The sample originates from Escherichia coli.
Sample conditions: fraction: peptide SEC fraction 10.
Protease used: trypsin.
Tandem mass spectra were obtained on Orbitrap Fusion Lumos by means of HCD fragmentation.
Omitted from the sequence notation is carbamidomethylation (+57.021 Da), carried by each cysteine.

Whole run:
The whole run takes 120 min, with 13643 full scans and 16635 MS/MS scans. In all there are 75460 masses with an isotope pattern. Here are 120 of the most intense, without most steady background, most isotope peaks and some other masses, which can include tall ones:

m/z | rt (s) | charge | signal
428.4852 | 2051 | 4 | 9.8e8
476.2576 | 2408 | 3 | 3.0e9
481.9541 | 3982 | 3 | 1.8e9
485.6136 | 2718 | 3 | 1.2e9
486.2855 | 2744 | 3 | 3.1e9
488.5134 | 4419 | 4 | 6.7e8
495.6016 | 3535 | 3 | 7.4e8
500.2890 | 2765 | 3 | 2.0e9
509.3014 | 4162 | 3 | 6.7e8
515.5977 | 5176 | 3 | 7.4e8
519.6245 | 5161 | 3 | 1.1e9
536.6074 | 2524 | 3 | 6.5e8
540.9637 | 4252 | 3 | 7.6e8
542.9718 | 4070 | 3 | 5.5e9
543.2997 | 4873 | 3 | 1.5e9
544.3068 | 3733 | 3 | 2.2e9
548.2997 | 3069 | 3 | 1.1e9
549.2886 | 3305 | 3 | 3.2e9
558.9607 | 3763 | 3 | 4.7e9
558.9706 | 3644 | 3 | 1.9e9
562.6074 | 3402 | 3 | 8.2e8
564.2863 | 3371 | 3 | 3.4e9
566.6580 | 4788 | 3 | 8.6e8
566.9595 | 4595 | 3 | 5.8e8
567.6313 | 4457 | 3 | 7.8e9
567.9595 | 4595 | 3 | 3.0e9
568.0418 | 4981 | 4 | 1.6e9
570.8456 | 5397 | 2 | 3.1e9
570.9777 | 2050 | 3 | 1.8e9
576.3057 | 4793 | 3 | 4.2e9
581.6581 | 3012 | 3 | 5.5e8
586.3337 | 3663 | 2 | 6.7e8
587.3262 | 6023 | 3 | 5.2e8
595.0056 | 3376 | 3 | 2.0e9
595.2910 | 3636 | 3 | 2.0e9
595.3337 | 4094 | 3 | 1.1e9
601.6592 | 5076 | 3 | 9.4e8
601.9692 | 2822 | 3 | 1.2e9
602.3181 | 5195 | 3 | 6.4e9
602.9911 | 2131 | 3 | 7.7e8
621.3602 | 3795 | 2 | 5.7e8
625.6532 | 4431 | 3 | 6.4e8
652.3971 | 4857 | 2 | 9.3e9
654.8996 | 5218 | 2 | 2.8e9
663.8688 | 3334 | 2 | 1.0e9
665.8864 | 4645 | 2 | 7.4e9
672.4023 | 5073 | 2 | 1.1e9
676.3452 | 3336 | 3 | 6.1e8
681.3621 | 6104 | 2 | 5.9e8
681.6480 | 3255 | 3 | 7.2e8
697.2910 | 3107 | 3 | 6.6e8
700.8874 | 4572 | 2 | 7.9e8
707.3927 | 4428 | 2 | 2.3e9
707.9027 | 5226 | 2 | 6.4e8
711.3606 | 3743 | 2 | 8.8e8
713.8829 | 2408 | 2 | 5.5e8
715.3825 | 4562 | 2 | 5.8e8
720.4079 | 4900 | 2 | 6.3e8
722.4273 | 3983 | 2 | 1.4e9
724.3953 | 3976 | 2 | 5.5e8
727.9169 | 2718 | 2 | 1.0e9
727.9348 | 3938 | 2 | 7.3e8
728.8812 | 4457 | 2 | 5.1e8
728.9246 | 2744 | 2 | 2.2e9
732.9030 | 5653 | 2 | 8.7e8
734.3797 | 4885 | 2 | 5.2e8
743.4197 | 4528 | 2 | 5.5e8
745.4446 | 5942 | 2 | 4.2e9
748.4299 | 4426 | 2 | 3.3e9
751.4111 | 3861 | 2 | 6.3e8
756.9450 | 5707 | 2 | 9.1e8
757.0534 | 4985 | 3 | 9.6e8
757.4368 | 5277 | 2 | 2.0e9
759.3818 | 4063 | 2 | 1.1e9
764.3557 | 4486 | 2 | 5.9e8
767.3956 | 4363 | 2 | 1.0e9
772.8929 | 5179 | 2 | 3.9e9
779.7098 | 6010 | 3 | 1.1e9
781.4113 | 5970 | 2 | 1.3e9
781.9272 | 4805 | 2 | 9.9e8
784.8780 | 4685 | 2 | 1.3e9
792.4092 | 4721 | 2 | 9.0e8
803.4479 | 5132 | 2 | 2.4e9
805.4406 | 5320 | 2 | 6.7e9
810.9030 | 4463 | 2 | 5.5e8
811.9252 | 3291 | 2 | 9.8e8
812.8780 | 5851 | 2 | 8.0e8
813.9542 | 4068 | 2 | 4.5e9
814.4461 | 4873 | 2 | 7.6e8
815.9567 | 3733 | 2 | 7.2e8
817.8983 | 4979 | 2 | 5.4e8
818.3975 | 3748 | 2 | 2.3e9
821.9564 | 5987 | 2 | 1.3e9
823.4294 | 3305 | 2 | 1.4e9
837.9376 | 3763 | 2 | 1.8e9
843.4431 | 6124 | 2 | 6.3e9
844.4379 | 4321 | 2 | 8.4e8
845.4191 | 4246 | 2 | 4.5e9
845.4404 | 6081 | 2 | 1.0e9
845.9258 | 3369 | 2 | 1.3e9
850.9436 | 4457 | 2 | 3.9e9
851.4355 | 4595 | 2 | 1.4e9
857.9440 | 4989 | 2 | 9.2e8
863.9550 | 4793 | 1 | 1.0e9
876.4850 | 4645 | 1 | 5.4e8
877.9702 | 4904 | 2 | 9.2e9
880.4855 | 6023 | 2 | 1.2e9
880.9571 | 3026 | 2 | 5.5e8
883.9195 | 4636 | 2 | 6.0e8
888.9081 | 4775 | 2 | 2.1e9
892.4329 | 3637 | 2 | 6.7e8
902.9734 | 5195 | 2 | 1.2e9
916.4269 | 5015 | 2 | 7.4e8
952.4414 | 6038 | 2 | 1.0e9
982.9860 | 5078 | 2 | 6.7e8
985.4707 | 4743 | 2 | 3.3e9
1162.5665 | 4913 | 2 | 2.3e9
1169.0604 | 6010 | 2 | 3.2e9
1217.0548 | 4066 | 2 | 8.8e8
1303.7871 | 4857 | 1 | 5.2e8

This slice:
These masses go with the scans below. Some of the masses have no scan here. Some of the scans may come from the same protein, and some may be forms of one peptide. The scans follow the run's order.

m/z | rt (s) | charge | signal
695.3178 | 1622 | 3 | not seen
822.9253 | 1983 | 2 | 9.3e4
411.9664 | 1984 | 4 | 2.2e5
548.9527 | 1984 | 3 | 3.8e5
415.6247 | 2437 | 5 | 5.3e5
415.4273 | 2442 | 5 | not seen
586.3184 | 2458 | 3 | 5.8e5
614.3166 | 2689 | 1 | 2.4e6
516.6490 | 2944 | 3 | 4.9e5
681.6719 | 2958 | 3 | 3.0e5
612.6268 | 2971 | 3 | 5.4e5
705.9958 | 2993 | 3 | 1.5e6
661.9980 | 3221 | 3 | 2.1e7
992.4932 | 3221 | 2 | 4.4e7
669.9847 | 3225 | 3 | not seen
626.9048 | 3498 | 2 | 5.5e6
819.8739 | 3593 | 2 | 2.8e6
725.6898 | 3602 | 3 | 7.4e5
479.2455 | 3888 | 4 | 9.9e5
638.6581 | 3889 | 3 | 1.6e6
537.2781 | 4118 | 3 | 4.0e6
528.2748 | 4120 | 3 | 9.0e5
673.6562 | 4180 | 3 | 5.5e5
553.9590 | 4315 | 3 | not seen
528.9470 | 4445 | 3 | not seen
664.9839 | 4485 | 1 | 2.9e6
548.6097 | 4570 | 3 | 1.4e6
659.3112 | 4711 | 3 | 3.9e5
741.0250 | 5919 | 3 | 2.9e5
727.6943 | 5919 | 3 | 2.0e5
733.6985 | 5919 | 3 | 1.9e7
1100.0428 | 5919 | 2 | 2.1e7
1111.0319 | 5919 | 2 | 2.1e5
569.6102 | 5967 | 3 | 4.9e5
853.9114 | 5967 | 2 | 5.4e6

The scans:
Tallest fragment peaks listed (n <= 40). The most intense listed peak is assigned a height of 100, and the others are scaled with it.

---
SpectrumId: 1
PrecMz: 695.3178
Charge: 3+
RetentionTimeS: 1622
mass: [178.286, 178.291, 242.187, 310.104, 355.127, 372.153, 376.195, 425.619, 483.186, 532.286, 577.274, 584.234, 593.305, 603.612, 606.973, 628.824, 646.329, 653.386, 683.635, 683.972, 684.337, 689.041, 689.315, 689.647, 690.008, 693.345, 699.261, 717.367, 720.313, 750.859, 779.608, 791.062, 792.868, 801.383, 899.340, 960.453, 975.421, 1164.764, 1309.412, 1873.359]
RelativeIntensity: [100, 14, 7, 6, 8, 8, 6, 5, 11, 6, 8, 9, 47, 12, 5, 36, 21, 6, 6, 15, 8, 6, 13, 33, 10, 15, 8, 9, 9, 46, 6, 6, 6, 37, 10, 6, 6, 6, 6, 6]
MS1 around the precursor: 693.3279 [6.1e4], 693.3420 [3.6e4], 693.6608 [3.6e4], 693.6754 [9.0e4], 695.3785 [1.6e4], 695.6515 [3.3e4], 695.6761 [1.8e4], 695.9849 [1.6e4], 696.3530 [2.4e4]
Assigned peaks: y5 (532.286), y6 (646.329), y7 (717.367), y9 (960.453), y11(2+) (593.305), y12(2+) (628.824), y13(2+) (693.345), y14(2+) (750.859), y15(2+) (801.383), y16(3+) (577.274), b3 (355.127), b4 (483.186), b5 (584.234), b6 (699.261), b8 (899.340), y13-H2O(2+) (684.337), y15-NH3(2+) (792.868), prec-H2O(3+) (689.315), prec-NH3(3+) (689.647), internal-ENQ (372.153)
Plausible peptides:
1) [-17.0265]-QENQTDEAPKENANSAQAR (confidence 99%)
From: Probable ATP-binding protein YheS (yheS, P63390)

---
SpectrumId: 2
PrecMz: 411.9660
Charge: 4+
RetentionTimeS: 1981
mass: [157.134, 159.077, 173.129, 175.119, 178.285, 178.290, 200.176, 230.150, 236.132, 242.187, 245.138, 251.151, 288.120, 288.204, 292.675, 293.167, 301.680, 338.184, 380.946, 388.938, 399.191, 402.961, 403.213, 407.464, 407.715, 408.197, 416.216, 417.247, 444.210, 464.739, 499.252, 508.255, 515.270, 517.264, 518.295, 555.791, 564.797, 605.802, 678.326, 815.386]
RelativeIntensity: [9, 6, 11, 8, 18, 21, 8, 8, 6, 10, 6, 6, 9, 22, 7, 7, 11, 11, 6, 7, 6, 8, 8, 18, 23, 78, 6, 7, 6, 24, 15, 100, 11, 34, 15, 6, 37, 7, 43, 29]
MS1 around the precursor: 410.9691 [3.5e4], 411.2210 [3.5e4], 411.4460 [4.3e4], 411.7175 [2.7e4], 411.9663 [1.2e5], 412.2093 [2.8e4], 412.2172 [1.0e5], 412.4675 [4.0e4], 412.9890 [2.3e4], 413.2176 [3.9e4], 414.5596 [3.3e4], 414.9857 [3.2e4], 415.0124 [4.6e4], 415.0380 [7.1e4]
Assigned peaks: y1 (175.119), y2 (288.204), y3 (417.247), y4 (518.295), y5 (678.326), y6 (815.386), y6(2+) (408.197), y7(2+) (464.739), y8(2+) (508.255), y9(2+) (564.797), y13(3+) (515.270), b2 (230.150), b5 (517.264), y6-H2O(2+) (399.191), y9-H2O(2+) (555.791), b5-H2O (499.252), b11-H2O(2+) (605.802), prec-H2O(4+) (407.464), internal-TG (159.077), internal-IH (251.151), internal-TGE (288.120), internal-SIH (338.184), internal-KTGE (416.216), prec-H2O(4+) iso1 (407.715)
Plausible peptides:
1) TKTGELSIHCTELR (confidence 99%)
From: Lysine--tRNA ligase (lysS, Q8XD57)

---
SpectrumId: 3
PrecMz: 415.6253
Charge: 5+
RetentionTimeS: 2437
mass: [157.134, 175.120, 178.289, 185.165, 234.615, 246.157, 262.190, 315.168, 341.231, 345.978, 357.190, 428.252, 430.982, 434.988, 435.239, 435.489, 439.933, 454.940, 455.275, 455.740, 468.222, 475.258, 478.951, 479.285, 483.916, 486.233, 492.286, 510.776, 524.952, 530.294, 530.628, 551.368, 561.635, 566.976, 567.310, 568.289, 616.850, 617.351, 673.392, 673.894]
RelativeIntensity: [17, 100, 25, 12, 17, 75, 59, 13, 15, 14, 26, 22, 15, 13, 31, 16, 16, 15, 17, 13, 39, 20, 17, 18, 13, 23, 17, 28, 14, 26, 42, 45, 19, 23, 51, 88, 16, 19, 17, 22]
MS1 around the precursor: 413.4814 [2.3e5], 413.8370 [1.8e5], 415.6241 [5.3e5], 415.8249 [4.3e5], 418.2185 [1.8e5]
Assigned peaks: y1 (175.120), y2 (246.157), y4 (486.233), b3 (341.231), b5 (551.368), b11(2+) (616.850), b12(2+) (673.392), b14(3+) (530.294), y3-H2O (357.190), y4-H2O (468.222), y4-H2O(2+) (234.615), a2 (157.134), b14(3+) iso1 (530.628), b11(2+) iso1 (617.351), b12(2+) iso1 (673.894)
Plausible peptides:
1) ALRPLPDKFHGLQDQ[-17.0265]EAR (confidence 35%)
From: Lysine--tRNA ligase (lysS, Q8XD57), if the peptide is right

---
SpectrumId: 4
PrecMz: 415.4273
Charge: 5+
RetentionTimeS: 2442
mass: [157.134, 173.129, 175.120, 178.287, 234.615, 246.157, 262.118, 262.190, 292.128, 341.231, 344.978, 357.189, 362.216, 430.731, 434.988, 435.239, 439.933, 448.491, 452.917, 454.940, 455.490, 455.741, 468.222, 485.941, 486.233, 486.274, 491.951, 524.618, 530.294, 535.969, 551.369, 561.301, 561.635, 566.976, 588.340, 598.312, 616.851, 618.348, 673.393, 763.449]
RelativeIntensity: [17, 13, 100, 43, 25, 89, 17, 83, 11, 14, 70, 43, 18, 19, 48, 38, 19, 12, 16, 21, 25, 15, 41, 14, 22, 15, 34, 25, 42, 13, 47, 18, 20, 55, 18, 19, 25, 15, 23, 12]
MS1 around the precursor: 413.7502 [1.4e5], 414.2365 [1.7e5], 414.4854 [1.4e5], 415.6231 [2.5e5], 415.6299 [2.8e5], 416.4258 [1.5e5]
Assigned peaks: y1 (175.120), y2 (246.157), y3 (357.189), b3 (341.231), b5 (551.369), b7 (763.449), b10(2+) (588.340), b11(2+) (616.851), b12(2+) (673.393), b13(3+) (491.951), b14(3+) (530.294), y4-NH3 (468.222), y4-NH3(2+) (234.615), y5-NH3(2+) (292.128), a2 (157.134)
Plausible peptides:
1) ALRPLPDKFHGLQDQE[-18.0106]AR (confidence 60%)
2) ALRPLPDKFHGLQD[-18.0106]QEAR (confidence 30%)
The fragments leave the site open.
From: Lysine--tRNA ligase (lysS, Q8XD57)

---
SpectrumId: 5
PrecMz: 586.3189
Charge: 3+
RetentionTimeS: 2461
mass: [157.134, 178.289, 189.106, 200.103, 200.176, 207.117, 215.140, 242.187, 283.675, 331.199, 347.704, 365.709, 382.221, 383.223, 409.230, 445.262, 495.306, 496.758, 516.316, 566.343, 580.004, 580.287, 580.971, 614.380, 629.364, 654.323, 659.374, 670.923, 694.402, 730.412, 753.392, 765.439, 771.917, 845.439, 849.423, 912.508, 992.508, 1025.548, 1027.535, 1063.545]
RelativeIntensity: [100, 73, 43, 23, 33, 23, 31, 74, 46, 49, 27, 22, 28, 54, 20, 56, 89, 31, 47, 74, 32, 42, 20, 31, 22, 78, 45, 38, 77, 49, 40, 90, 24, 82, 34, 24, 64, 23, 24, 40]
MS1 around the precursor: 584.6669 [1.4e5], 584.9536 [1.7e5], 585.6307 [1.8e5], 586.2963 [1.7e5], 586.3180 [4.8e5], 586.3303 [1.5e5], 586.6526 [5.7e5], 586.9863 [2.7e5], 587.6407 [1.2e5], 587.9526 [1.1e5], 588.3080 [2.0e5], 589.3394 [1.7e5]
Assigned peaks: y3 (331.199), y5 (516.316), y6 (659.374), y7 (730.412), y7(2+) (365.709), y8 (845.439), y9 (992.508), y9(2+) (496.758), y10 (1063.545), b4 (382.221), b5 (495.306), b6 (566.343), b6(2+) (283.675), b7 (694.402), b7(2+) (347.704), b8 (765.439), b8(2+) (383.223), b9 (912.508), b10 (1027.535), b15-H2O(2+) (753.392), internal-AQ (200.103)
Plausible peptides:
1) RGPAIAQAFDAE[+14.0157]GKPSK (confidence 90%)
From: Glycine--tRNA ligase beta subunit (glyS, P00961)

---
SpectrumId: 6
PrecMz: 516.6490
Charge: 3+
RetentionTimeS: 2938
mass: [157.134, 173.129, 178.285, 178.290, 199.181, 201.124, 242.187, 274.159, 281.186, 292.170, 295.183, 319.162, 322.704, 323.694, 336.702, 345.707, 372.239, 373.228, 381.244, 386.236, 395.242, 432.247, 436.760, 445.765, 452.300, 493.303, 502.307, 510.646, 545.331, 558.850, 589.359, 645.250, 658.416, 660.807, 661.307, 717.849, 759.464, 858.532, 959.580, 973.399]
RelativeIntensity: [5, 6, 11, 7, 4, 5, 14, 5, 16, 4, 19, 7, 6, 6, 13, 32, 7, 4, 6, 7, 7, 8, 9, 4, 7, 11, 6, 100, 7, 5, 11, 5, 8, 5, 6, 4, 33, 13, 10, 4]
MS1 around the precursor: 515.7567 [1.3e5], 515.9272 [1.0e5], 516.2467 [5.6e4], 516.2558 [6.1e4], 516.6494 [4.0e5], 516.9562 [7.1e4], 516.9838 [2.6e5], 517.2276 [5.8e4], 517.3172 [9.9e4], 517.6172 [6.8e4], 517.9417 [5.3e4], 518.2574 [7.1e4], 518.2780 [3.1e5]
Assigned peaks: y3 (319.162), y4 (432.247), y5 (545.331), y6 (658.416), y7 (759.464), y8 (858.532), y9 (959.580), b4 (452.300), b5 (589.359), b5(2+) (295.183), b6(2+) (345.707), b7(2+) (395.242), b8(2+) (445.765), b9(2+) (502.307), b10(2+) (558.850), b6-H2O(2+) (336.702), b7-H2O(2+) (386.236), b8-H2O(2+) (436.760), b9-H2O(2+) (493.303), prec-H2O(3+) (510.646), internal-TV-CO (173.129), internal-TV (201.124)
Plausible peptides:
1) VRPVHTVTLLLGDK (confidence 99%)
From: Glycine--tRNA ligase beta subunit (glyS, P00961)

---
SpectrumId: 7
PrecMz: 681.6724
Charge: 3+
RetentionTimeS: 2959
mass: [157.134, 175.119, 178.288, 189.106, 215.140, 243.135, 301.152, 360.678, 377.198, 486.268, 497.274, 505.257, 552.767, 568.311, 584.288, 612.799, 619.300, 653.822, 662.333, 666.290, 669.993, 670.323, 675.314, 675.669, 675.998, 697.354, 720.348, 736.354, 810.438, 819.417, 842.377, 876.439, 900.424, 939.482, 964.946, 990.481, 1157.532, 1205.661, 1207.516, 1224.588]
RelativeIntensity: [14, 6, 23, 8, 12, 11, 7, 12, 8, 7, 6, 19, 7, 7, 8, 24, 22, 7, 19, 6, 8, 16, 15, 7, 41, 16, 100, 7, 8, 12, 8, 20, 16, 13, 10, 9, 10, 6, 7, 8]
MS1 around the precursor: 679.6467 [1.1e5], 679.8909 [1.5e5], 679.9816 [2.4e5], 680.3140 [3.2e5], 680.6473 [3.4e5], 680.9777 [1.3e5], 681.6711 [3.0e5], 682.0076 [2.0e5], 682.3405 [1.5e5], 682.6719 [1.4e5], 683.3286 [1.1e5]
Assigned peaks: y1 (175.119), y3 (377.198), y5 (505.257), y6 (619.300), y7 (720.348), y7(2+) (360.678), y8 (819.417), y9 (876.439), y10 (990.481), y11(2+) (552.767), b3 (301.152), b5 (497.274), b6 (568.311), b7 (697.354), b8 (810.438), b9 (939.482), b11(2+) (584.288), b12 (1224.588), b12(2+) (612.799), b13(2+) (662.333), b13-NH3(2+) (653.822), prec-H2O(3+) (675.669), prec-NH3(3+) (675.998), internal-EL-CO (215.140), internal-EL (243.135)
Plausible peptides:
1) DGKPVAELENNGVTNGAAMR (confidence 99%)
From: Uncharacterized protein YegU (yegU, P76418)

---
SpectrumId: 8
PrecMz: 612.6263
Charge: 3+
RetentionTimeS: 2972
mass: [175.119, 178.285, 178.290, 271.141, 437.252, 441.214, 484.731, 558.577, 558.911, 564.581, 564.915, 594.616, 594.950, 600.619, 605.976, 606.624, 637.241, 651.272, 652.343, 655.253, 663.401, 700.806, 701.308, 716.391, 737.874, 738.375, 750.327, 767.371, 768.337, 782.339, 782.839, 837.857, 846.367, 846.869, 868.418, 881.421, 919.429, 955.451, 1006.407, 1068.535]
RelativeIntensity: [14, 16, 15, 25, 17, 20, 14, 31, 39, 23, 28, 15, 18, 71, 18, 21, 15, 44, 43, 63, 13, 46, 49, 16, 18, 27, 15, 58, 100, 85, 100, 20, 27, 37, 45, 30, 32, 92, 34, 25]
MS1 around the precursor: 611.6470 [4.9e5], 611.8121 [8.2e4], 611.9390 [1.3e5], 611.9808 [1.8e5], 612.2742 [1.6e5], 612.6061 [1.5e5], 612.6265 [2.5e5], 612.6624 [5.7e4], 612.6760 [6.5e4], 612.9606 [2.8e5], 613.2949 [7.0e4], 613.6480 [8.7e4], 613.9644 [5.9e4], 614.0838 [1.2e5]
Assigned peaks: y1 (175.119), y3 (437.252), y5 (652.343), y6 (767.371), y7 (868.418), y8 (955.451), y9 (1068.535), b5 (655.253), b6 (768.337), b7 (881.421), b7(2+) (441.214), b8(2+) (484.731), b5-H2O (637.241), b6-H2O (750.327), prec-H2O(3+) (606.624)
Plausible peptides:
1) EHCEVILSTDSQYVR (confidence 99%)
From: Ribonuclease HI (rnhA, P0A7Y6)

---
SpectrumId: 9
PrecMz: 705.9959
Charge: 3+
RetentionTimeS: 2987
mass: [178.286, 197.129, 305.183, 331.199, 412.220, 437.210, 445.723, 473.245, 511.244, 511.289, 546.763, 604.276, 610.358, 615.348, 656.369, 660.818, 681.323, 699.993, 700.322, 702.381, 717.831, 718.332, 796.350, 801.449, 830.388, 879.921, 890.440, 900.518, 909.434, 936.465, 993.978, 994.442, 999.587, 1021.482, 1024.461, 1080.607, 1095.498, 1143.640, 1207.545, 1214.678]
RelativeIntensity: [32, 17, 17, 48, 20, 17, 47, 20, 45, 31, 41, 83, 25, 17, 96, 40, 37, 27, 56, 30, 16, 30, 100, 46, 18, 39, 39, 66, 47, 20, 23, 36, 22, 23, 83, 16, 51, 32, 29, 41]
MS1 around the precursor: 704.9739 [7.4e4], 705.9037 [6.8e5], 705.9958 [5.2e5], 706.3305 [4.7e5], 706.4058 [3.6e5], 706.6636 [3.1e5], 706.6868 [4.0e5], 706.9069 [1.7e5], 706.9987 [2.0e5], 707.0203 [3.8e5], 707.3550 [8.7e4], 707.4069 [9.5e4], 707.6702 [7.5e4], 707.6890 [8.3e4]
Assigned peaks: y3 (305.183), y6 (681.323), y7 (796.350), y8 (909.434), y9 (1024.461), y10 (1095.498), y17(2+) (994.442), b7 (890.440), b7(2+) (445.723), b8 (1021.482), b8(2+) (511.244), b9(2+) (546.763), b10 (1207.545), b10(2+) (604.276), b11(2+) (660.818), b12(2+) (718.332), b7-NH3(2+) (437.210), prec-H2O(3+) (699.993), prec-NH3(3+) (700.322)
Plausible peptides:
1) KYRPETDMADLDNFDSAK (confidence 90%)
From: Lysine--tRNA ligase (lysS, Q8XD57)

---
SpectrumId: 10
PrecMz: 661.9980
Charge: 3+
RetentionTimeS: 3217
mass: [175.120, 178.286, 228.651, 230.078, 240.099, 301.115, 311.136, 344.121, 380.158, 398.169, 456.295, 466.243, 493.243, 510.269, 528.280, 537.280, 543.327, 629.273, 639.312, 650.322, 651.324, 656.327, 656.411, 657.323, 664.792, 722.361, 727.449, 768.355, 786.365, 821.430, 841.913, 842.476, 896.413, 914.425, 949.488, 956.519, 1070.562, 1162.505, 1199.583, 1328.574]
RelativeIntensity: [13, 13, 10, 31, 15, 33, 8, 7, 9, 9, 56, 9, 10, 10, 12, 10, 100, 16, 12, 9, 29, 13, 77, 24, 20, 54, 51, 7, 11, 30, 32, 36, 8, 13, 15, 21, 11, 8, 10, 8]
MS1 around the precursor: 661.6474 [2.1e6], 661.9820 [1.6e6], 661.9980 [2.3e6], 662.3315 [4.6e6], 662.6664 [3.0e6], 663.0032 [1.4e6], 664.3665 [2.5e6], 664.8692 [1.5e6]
Assigned peaks: y1 (175.120), y4 (456.295), y4(2+) (228.651), y5 (543.327), y6 (656.411), y7 (727.449), y8 (842.476), y9 (956.519), y10 (1070.562), b5 (528.280), b6 (657.323), b7 (786.365), b8 (914.425), b12 (1328.574), b2-NH3 (240.099), b3-NH3 (311.136), b4-NH3 (398.169), b5-H2O (510.269), b6-H2O (639.312), b7-H2O (768.355), b8-H2O (896.413), prec-NH3(3+) (656.327), internal-NND (344.121)
Plausible peptides:
1) QQASLEEQNNDALSPAIR (confidence 99%)
From: Dihydrolipoyllysine-residue succinyltransferase component of 2-oxoglutarate dehydrogenase complex (sucB, P0AFG7)
Probably co-isolated: NDAPGETVSYQVANAQYR/3 at m/z 661.65, with b2 (230.078), b3 (301.115), y3 (466.243), y4 (537.280), y5 (651.324), y6 (722.361), y7 (821.430), y8 (949.488), b11 (1162.505), y10 (1199.583)

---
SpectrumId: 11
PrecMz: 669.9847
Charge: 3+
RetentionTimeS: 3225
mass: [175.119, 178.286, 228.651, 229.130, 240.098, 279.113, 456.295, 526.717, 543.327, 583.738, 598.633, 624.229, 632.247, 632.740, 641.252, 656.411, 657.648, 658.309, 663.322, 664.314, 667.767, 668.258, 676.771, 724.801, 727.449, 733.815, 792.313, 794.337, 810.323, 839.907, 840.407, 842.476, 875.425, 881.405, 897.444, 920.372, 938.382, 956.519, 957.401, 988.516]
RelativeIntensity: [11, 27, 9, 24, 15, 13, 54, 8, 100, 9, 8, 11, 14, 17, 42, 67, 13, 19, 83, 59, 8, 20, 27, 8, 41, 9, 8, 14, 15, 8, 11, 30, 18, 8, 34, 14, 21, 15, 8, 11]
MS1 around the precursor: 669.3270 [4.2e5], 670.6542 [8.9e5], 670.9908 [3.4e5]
Relative to scan 10, this peptide measures about 23.96 Da heavier. The peaks in common include that scan's y1, y4, y4(2+), y5, y6, y7, y8 and y9. Moved by the same mass: that scan's b7 to 810.323, b8 to 938.382.
Assigned peaks: y1 (175.119), y4 (456.295), y4(2+) (228.651), y5 (543.327), y6 (656.411), y7 (727.449), y8 (842.476), y9 (956.519), b7 (810.323), b8 (938.382), b2-NH3 (240.098), b7-H2O (792.313), b8-H2O (920.372), a2 (229.130), prec-NH3(3+) (664.314)
Plausible peptides:
1) QQASLEEQNNDALSPAIR and an aluminium ion in place of three protons (+23.958 Da), position not fixed by the fragments (confidence 90%)
From: Dihydrolipoyllysine-residue succinyltransferase component of 2-oxoglutarate dehydrogenase complex (sucB, P0AFG7)

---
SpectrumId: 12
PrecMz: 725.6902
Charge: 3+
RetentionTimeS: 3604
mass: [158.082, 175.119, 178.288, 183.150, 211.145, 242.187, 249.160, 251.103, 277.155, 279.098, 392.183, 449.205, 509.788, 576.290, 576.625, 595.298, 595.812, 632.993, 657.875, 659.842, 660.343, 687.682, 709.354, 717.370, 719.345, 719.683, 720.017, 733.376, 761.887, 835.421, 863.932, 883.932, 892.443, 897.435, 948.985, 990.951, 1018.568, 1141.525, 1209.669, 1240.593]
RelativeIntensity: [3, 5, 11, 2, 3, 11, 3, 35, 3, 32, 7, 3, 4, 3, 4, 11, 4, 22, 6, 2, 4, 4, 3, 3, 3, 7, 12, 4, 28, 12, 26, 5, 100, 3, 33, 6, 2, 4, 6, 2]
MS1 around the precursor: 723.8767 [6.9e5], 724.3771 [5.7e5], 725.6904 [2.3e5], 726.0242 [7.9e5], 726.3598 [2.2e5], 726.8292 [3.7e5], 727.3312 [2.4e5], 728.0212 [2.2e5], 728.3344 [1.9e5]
Assigned peaks: y1 (175.119), y8 (1018.568), y8(2+) (509.788), y10(2+) (595.812), y11(2+) (659.842), y12(2+) (733.376), y13(2+) (761.887), y14(2+) (835.421), y15(2+) (863.932), y16(2+) (892.443), y16(3+) (595.298), y17(2+) (948.985), y17(3+) (632.993), b2 (279.098), b3 (392.183), b4 (449.205), y16-NH3(2+) (883.932), a2 (251.103), prec-H2O(3+) (719.683), prec-NH3(3+) (720.017), internal-YL-CO (249.160), internal-YL (277.155), y11(2+) iso1 (660.343)
Plausible peptides:
1) DYLGGFGFQGDKVTEETRR (confidence 99%)
From: Probable ATP-binding protein YheS (yheS, P63390)

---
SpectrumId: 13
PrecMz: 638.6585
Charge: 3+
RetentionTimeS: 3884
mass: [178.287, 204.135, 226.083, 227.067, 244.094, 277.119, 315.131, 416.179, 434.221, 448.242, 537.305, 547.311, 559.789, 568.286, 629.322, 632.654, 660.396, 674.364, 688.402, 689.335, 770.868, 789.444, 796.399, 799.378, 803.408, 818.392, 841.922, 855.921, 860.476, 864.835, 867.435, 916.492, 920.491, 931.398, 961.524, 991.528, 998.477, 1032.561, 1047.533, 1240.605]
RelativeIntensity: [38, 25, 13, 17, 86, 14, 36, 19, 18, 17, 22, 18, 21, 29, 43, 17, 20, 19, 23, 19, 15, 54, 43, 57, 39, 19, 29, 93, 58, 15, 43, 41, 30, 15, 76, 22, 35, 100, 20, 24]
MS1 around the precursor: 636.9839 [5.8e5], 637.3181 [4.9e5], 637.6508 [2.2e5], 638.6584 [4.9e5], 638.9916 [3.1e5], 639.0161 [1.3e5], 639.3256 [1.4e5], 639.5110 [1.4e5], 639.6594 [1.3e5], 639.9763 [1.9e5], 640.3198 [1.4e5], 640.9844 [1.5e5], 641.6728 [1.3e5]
Assigned peaks: y2 (204.135), y5 (537.305), y6 (674.364), y7 (803.408), y8 (916.492), y9 (1047.533), y10(2+) (559.789), b5 (568.286), b7 (796.399), b8 (867.435), b8(2+) (434.221), b9 (998.477), b11 (1240.605), b12(2+) (689.335), b13(2+) (770.868), b14(2+) (799.378), b15(2+) (855.921), y15-H2O(2+) (841.922), prec-H2O(3+) (632.654)
Plausible peptides:
1) GREPQLDAMLEHYGIKG (confidence 99%)
From: Oligopeptidase A (prlC, P27298)

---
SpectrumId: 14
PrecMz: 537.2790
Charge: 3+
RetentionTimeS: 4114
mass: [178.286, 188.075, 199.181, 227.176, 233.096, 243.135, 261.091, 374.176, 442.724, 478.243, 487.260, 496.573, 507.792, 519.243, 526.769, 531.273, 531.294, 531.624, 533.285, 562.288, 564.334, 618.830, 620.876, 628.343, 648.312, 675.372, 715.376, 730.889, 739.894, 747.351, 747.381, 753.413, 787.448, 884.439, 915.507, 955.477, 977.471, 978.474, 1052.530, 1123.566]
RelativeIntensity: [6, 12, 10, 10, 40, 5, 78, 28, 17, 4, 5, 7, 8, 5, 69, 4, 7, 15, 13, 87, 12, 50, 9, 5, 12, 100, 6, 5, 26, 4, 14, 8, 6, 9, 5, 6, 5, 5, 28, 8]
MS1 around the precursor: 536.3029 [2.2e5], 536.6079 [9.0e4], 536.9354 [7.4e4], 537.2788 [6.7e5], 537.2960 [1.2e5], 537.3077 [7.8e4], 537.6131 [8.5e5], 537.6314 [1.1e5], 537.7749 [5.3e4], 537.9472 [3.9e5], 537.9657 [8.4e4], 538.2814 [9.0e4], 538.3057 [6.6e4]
Assigned peaks: y4 (533.285), y5 (648.312), y6 (747.381), y7 (884.439), y7(2+) (442.724), y8 (955.477), y8(2+) (478.243), y9 (1052.530), y9(2+) (526.769), y10 (1123.566), y10(2+) (562.288), y11(2+) (618.830), y12(2+) (675.372), y13(2+) (739.894), b2 (261.091), b3 (374.176), b4 (487.260), y13-H2O(2+) (730.889), a2 (233.096), prec-H2O(3+) (531.273), internal-LI-CO (199.181), internal-LI (227.176), internal-EL (243.135)
Plausible peptides:
1) MELIAPAHVDNPFR (confidence 99%)
From: Probable ATP-binding protein YheS (yheS, P63390)

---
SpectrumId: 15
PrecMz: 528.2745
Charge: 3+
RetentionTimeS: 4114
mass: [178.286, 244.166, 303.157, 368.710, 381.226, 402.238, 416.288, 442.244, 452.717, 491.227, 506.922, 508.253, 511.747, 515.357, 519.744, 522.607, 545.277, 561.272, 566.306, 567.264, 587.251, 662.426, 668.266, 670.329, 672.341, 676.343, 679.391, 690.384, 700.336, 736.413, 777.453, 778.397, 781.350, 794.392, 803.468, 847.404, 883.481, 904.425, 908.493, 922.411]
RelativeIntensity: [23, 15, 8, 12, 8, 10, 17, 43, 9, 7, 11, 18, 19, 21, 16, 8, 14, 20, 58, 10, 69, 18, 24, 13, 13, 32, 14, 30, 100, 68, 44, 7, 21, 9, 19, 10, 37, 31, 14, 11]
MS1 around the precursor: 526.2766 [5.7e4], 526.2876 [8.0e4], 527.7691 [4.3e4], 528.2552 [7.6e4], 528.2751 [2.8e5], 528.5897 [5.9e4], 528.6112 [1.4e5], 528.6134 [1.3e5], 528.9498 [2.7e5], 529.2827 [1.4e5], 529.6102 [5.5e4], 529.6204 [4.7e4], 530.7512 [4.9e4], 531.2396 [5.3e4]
Assigned peaks: y2 (244.166), y3 (381.226), y5 (566.306), y6 (679.391), y7 (736.413), y7(2+) (368.710), y8 (883.481), y8(2+) (442.244), b6 (587.251), b7 (700.336), b8 (847.404), b9 (904.425), b13(2+) (670.329), a7 (672.341)
Plausible peptides:
1) M[+15.9949]DT[-18.0106]LAGIFGIGQHPK (confidence 50%)
2) M[+15.9949]D[-18.0106]TLAGIFGIGQHPK (confidence 40%)
The fragments leave the site open.
From: Glycine--tRNA ligase beta subunit (glyS, P00961)

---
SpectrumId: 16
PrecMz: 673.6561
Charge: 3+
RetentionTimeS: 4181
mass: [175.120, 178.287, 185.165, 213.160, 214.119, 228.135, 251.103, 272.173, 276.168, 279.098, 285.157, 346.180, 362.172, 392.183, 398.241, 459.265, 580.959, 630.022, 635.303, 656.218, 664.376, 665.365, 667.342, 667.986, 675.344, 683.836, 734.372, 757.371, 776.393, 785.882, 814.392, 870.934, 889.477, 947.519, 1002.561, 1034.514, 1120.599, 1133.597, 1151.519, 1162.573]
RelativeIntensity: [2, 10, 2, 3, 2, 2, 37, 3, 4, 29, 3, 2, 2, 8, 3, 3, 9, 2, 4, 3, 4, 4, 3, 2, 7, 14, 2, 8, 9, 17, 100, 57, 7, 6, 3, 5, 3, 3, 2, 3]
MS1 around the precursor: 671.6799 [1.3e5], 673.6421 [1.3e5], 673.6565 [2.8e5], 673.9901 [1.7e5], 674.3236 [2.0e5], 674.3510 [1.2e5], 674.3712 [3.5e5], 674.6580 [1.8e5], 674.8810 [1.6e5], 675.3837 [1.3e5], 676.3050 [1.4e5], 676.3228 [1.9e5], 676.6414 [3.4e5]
Compared with scan 12, this peptide measures about 156.10 Da lighter. Shared peaks include scan 12's b2, b3 and y1. Moved by the same mass, divided by the ion's charge: scan 12's y13(2+) to 683.836 (y12(2+) here), y14(2+) to 757.371 (y13(2+) here), y15(2+) to 785.882 (y14(2+) here), y16(2+) to 814.392 (y15(2+) here), y17(2+) to 870.934 (y16(2+) here).
Assigned peaks: y1 (175.120), y2 (276.168), y5 (635.303), y6 (734.372), y9 (1034.514), y10 (1162.573), y12(2+) (683.836), y13(2+) (757.371), y14(2+) (785.882), y15(2+) (814.392), y16(2+) (870.934), y16(3+) (580.959), b2 (279.098), b3 (392.183), a2 (251.103), prec-NH3(3+) (667.986), internal-LGG (228.135)
Plausible peptides:
1) DYLGGFGFQGDKVTEETR (confidence 99%)
From: Probable ATP-binding protein YheS (yheS, P63390)

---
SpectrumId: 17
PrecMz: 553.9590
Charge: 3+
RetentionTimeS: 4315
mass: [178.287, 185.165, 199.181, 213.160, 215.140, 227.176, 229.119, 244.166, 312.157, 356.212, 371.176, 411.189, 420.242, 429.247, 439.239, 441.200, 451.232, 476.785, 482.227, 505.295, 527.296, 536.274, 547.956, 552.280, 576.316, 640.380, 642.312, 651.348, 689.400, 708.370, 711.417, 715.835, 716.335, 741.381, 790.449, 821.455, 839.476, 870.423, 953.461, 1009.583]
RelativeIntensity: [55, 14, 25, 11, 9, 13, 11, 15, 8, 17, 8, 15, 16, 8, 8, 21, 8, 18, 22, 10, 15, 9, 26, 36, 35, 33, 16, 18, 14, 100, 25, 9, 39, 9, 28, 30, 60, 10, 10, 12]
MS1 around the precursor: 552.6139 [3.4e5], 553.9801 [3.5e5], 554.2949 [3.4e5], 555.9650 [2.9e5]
Assigned peaks: y2 (244.166), y4 (429.247), y5 (576.316), y6 (689.400), y7 (790.449), b2 (213.160), b6 (642.312), b7 (741.381), b8 (870.423), b9-H2O (953.461), a2 (185.165), prec-H2O(3+) (547.956)
Plausible peptides:
1) IVEQGDVETLFNAPK (confidence 99%)
From: Nickel import ATP-binding protein NikD (nikD, P33593)

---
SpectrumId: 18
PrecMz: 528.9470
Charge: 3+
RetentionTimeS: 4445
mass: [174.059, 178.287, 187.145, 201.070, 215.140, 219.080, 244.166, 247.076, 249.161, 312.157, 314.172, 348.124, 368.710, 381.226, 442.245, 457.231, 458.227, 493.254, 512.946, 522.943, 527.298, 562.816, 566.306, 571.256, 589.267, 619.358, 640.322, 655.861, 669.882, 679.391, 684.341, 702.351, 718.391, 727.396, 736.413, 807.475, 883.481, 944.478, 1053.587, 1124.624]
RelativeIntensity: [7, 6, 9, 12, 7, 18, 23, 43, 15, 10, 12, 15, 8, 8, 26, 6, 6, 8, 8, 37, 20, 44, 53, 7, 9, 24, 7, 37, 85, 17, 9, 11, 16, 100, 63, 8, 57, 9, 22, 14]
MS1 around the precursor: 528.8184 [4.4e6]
Assigned peaks: y2 (244.166), y3 (381.226), y5 (566.306), y6 (679.391), y7 (736.413), y7(2+) (368.710), y8 (883.481), y8(2+) (442.245), y10 (1053.587), y10(2+) (527.298), y11 (1124.624), y11(2+) (562.816), y12(2+) (619.358), y13(2+) (669.882), y14(2+) (727.396), b2 (247.076), b3 (348.124), b6 (589.267), b7 (702.351), y14-H2O(2+) (718.391), b6-H2O (571.256), b7-H2O (684.341), a2 (219.080), prec-H2O(3+) (522.943), internal-TL-CO (187.145), internal-TL (215.140)
Plausible peptides:
1) MDTLAGIFGIGQHPK (confidence 99%)
From: Glycine--tRNA ligase beta subunit (glyS, P00961)

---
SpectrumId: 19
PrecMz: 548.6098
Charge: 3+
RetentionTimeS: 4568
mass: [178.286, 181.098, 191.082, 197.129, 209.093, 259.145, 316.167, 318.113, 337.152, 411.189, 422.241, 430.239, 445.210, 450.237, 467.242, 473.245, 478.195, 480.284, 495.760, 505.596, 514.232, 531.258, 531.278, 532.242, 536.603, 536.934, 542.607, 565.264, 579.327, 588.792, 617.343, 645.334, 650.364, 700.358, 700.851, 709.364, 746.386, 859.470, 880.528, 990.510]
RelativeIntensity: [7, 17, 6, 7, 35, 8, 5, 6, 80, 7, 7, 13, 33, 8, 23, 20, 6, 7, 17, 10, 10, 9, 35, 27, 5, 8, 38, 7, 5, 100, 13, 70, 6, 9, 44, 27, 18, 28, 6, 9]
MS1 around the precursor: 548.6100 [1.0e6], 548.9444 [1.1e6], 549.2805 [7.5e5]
Assigned peaks: y4 (480.284), y5 (617.343), y6 (746.386), y7 (859.470), y7(2+) (430.239), y8 (990.510), y8(2+) (495.760), y9(2+) (531.278), y10(2+) (588.792), y11(2+) (645.334), y12(2+) (709.364), y12(3+) (473.245), y13(3+) (505.596), y12-H2O(2+) (700.358), y12-NH3(2+) (700.851), b2-H2O (209.093), b3-H2O (337.152), b4-H2O (450.237), b5-H2O (565.264), prec-H2O(3+) (542.607), internal-DAM (318.113), internal-AMLE (445.210)
Plausible peptides:
1) EPQLDAMLEHYGIK (confidence 99%)
From: Oligopeptidase A (prlC, P27298)

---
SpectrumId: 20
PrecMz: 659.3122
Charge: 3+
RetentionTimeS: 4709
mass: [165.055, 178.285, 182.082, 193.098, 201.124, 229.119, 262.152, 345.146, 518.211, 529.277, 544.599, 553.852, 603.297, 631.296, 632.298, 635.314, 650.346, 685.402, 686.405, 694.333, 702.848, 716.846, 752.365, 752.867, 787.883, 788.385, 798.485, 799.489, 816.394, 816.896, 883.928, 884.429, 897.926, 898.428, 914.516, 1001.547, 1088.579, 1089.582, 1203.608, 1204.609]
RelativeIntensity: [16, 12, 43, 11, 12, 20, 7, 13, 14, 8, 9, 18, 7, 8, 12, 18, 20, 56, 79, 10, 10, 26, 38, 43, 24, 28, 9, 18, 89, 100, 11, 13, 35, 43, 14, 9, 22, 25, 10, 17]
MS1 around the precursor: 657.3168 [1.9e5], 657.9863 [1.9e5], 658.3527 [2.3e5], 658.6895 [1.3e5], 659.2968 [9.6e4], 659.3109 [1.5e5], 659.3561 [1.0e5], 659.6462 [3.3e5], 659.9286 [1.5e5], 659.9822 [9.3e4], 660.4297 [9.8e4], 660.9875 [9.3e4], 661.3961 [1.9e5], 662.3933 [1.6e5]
Assigned peaks: y1 (182.082), y2 (345.146), b12(2+) (635.314), b13(2+) (716.846), b14(2+) (752.365), b15(2+) (787.883), b16(2+) (816.394), b17(2+) (897.926), b14(2+) iso1 (752.867), b15(2+) iso1 (788.385), b16(2+) iso1 (816.896), b17(2+) iso1 (898.428)
Plausible peptides:
1) FPHAFSHIFAGGYAAGYY (confidence 90%)
From: Oligopeptidase A (prlC, P27298)

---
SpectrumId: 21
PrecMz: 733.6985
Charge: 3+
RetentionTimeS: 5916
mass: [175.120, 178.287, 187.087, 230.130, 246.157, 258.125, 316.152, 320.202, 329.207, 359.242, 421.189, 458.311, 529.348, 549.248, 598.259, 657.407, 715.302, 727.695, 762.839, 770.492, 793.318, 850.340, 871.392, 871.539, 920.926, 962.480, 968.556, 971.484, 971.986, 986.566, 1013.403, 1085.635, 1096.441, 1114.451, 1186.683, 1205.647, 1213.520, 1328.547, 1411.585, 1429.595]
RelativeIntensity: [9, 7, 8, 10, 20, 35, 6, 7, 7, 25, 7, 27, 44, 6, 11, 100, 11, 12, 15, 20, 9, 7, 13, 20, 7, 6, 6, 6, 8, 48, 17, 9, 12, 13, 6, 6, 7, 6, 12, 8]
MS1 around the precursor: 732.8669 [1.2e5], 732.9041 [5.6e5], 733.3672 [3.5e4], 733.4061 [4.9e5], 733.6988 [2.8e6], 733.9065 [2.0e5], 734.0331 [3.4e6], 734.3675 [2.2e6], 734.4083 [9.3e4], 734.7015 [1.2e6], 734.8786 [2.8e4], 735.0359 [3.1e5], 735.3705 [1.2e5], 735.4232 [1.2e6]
Assigned peaks: y1 (175.120), y2 (246.157), y3 (359.242), y4 (458.311), y5 (529.348), y6 (657.407), y6(2+) (329.207), y7 (770.492), y8 (871.539), y9 (986.566), y10 (1085.635), y11 (1186.683), y17(2+) (971.484), b2 (258.125), b3 (421.189), b4 (549.248), b6 (793.318), b7 (850.340), b8 (1013.403), b9 (1114.451), b10 (1213.520), b11 (1328.547), b12 (1429.595), y9-H2O (968.556), y17-H2O(2+) (962.480), b9-H2O (1096.441), b12-H2O (1411.585), a2 (230.130), prec-H2O(3+) (727.695), internal-TVD (316.152), y17(2+) iso1 (971.986)
Plausible peptides:
1) AWYQDEGYTVDTIQAVLAR (confidence 99%)
From: Glycine--tRNA ligase beta subunit (glyS, P00961)

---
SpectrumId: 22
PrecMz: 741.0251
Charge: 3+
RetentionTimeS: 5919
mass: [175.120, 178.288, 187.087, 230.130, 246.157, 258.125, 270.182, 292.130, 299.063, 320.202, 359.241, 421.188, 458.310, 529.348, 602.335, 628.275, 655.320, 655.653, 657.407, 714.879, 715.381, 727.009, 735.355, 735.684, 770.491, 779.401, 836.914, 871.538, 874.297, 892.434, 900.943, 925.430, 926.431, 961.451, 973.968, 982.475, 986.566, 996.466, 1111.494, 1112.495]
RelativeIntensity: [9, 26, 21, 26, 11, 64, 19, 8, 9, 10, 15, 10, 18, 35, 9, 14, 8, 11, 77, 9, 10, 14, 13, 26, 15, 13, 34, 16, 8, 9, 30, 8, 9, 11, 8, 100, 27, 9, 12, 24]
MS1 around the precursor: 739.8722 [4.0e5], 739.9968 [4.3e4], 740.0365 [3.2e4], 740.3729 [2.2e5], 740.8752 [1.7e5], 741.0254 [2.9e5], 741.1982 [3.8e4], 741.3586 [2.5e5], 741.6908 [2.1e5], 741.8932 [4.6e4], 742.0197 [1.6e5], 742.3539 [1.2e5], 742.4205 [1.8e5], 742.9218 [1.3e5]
Compared with scan 21, this peptide measures about 21.98 Da heavier. The peaks in common include scan 21's y2, y3, y4, y5, y6, y7, y8 and y9. Moved by the same mass, divided by the ion's charge: scan 21's y17(2+) to 982.475.
Assigned peaks: y1 (175.120), y2 (246.157), y3 (359.241), y4 (458.310), y5 (529.348), y6 (657.407), y7 (770.491), y8 (871.538), y9 (986.566), y14(2+) (779.401), y15(2+) (836.914), y16(2+) (900.943), y17(2+) (982.475), y17(3+) (655.320), b2 (258.125), b3 (421.188), y16-NH3(2+) (892.434), y17-NH3(2+) (973.968), a2 (230.130), prec-NH3(3+) (735.355), internal-YQ (292.130), y17(3+) iso1 (655.653), prec-NH3(3+) iso1 (735.684)
Plausible peptides:
1) AWYQDEGYTVDTIQAVLAR with a sodium ion in place of a proton (+21.982 Da); the site is not settled (confidence 90%)
From: Glycine--tRNA ligase beta subunit (glyS, P00961)

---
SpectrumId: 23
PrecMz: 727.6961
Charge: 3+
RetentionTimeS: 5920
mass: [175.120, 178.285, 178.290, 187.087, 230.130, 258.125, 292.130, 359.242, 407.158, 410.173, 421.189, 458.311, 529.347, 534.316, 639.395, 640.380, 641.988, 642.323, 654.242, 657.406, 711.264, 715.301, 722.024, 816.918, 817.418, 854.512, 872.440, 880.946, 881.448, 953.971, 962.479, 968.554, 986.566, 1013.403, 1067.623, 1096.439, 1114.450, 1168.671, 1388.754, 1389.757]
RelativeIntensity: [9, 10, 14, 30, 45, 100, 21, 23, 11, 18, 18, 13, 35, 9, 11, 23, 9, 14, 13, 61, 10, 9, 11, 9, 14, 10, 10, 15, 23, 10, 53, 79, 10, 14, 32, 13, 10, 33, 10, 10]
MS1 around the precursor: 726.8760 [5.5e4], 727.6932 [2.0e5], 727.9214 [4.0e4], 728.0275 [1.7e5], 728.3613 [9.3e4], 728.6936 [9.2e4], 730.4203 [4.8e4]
Relative to scan 21, the neutral mass is about 18.01 Da lighter. Recurring here: scan 21's b3, b8, b9, y1, y3, y4, y5 and y6. Moved by the same mass, divided by the ion's charge: scan 21's y9 to 968.554, y10 to 1067.623, y11 to 1168.671, y17(2+) to 962.479.
Assigned peaks: y1 (175.120), y3 (359.242), y4 (458.311), y5 (529.347), y6 (657.406), y9 (968.554), y10 (1067.623), y10(2+) (534.316), y11 (1168.671), y13 (1388.754), y15(2+) (816.918), y16(2+) (880.946), y17(2+) (962.479), y17(3+) (641.988), b2 (258.125), b3 (421.189), b8 (1013.403), b9 (1114.450), y6-NH3 (640.380), y8-NH3 (854.512), y16-NH3(2+) (872.440), y17-NH3(2+) (953.971), b9-H2O (1096.439), a2 (230.130), prec-NH3(3+) (722.024), internal-YQ (292.130), internal-YQD (407.158), y17(3+) iso1 (642.323), y15(2+) iso1 (817.418), y16(2+) iso1 (881.448), y13 iso1 (1389.757)
Plausible peptides:
1) AWYQDEGYTVD[-18.0106]TIQAVLAR (confidence 60%)
2) AWYQDEGYTVDT[-18.0106]IQAVLAR (confidence 30%)
The fragments leave the site open.
From: Glycine--tRNA ligase beta subunit (glyS, P00961)

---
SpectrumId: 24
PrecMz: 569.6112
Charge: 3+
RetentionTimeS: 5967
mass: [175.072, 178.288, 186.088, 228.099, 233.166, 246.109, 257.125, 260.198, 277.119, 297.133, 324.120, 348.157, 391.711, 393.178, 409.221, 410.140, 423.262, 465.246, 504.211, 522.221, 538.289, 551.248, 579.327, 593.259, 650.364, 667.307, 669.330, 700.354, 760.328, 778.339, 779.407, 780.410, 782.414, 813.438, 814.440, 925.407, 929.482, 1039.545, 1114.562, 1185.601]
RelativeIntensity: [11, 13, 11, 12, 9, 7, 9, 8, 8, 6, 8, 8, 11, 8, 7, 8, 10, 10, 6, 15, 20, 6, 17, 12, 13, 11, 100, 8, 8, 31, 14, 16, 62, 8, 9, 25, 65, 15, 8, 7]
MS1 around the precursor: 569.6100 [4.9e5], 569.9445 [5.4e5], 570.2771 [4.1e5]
Assigned peaks: y2 (260.198), y3 (423.262), y4 (538.289), y5 (669.330), y6 (782.414), y6(2+) (391.711), y7 (929.482), y7(2+) (465.246), y9 (1114.562), y10 (1185.601), b2 (175.072), b3 (246.109), b4 (393.178), b5 (522.221), b6 (593.259), b8 (778.339), b9 (925.407), b3-H2O (228.099), b5-H2O (504.211), b8-H2O (760.328), internal-GQ (186.088), internal-AGQ (257.125), internal-FE (277.119), internal-AFE (348.157), internal-MDY (410.140)
Plausible peptides:
1) SSAFEAGQFIMDYLK (confidence 99%)
From: Molybdopterin synthase catalytic subunit (moaE, P30749)

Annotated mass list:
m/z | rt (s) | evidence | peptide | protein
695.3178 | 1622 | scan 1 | [-17.0265]-QENQTDEAPKENANSAQAR | yheS
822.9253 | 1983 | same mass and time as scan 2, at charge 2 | TKTGELSIHCTELR | lysS
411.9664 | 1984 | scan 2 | TKTGELSIHCTELR | lysS
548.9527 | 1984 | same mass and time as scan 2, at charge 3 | TKTGELSIHCTELR | lysS
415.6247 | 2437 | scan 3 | ALRPLPDKFHGLQDQ[-17.0265]EAR (only a guess) | lysS, if the peptide is right
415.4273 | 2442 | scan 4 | ALRPLPDKFHGLQDQE[-18.0106]AR (site uncertain) | lysS
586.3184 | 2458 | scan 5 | RGPAIAQAFDAE[+14.0157]GKPSK | glyS
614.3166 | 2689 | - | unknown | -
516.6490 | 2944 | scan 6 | VRPVHTVTLLLGDK | glyS
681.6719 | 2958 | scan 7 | DGKPVAELENNGVTNGAAMR | yegU
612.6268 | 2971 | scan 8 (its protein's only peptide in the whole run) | EHCEVILSTDSQYVR | rnhA (rests on one peptide)
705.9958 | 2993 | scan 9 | KYRPETDMADLDNFDSAK | lysS
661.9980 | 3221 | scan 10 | QQASLEEQNNDALSPAIR | sucB
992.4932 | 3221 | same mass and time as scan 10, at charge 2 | QQASLEEQNNDALSPAIR | sucB
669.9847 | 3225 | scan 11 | QQASLEEQNNDALSPAIR plus an aluminium ion in place of three protons (+23.958 Da), site not determined | sucB
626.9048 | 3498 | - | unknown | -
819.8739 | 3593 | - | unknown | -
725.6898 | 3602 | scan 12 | DYLGGFGFQGDKVTEETRR | yheS
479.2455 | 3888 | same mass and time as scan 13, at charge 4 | GREPQLDAMLEHYGIKG | prlC
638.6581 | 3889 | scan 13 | GREPQLDAMLEHYGIKG | prlC
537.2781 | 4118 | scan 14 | MELIAPAHVDNPFR | yheS
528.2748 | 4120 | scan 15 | M[+15.9949]DT[-18.0106]LAGIFGIGQHPK (site uncertain) | glyS
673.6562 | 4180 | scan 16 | DYLGGFGFQGDKVTEETR | yheS
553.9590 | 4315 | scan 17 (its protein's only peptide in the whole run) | IVEQGDVETLFNAPK | nikD (rests on one peptide)
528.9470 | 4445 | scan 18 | MDTLAGIFGIGQHPK | glyS
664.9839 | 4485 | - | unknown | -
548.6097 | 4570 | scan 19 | EPQLDAMLEHYGIK | prlC
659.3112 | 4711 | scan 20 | FPHAFSHIFAGGYAAGYY | prlC
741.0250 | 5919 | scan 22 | AWYQDEGYTVDTIQAVLAR with a sodium ion in place of a proton (+21.982 Da) (unlocalised) | glyS
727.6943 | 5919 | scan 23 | AWYQDEGYTVD[-18.0106]TIQAVLAR (site uncertain) | glyS
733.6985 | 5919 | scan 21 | AWYQDEGYTVDTIQAVLAR | glyS
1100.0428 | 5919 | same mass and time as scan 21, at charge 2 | AWYQDEGYTVDTIQAVLAR | glyS
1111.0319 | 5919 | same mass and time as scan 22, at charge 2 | AWYQDEGYTVDTIQAVLAR + a sodium ion in place of a proton (+21.982 Da) (site open) | glyS
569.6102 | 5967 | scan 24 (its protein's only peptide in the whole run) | SSAFEAGQFIMDYLK | moaE (rests on one peptide)
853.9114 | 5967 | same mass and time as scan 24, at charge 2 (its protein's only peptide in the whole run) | SSAFEAGQFIMDYLK | moaE (rests on one peptide)

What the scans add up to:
- Scans 1, 12, 14 and 16: 4 peptides of Probable ATP-binding protein YheS (yheS, P63390). These scans cover residues 286-299, 412-430 and 525-543 of its 637 residues.
- Scans 2, 4 and 9: 3 peptides of Lysine--tRNA ligase (lysS, Q8XD57). These scans cover residues 131-144, 149-166 and 335-352 of its 505 residues. Scan 3 may belong here too.
- Scans 5, 6, 15, 18, 21, 22 and 23: 4 peptides of Glycine--tRNA ligase beta subunit (glyS, P00961). These scans cover residues 73-89, 158-171, 458-472 and 534-552 of its 689 residues.
- Scans 13, 19 and 20: 3 peptides of Oligopeptidase A (prlC, P27298). These scans cover residues 595-612 and 664-680 of its 680 residues.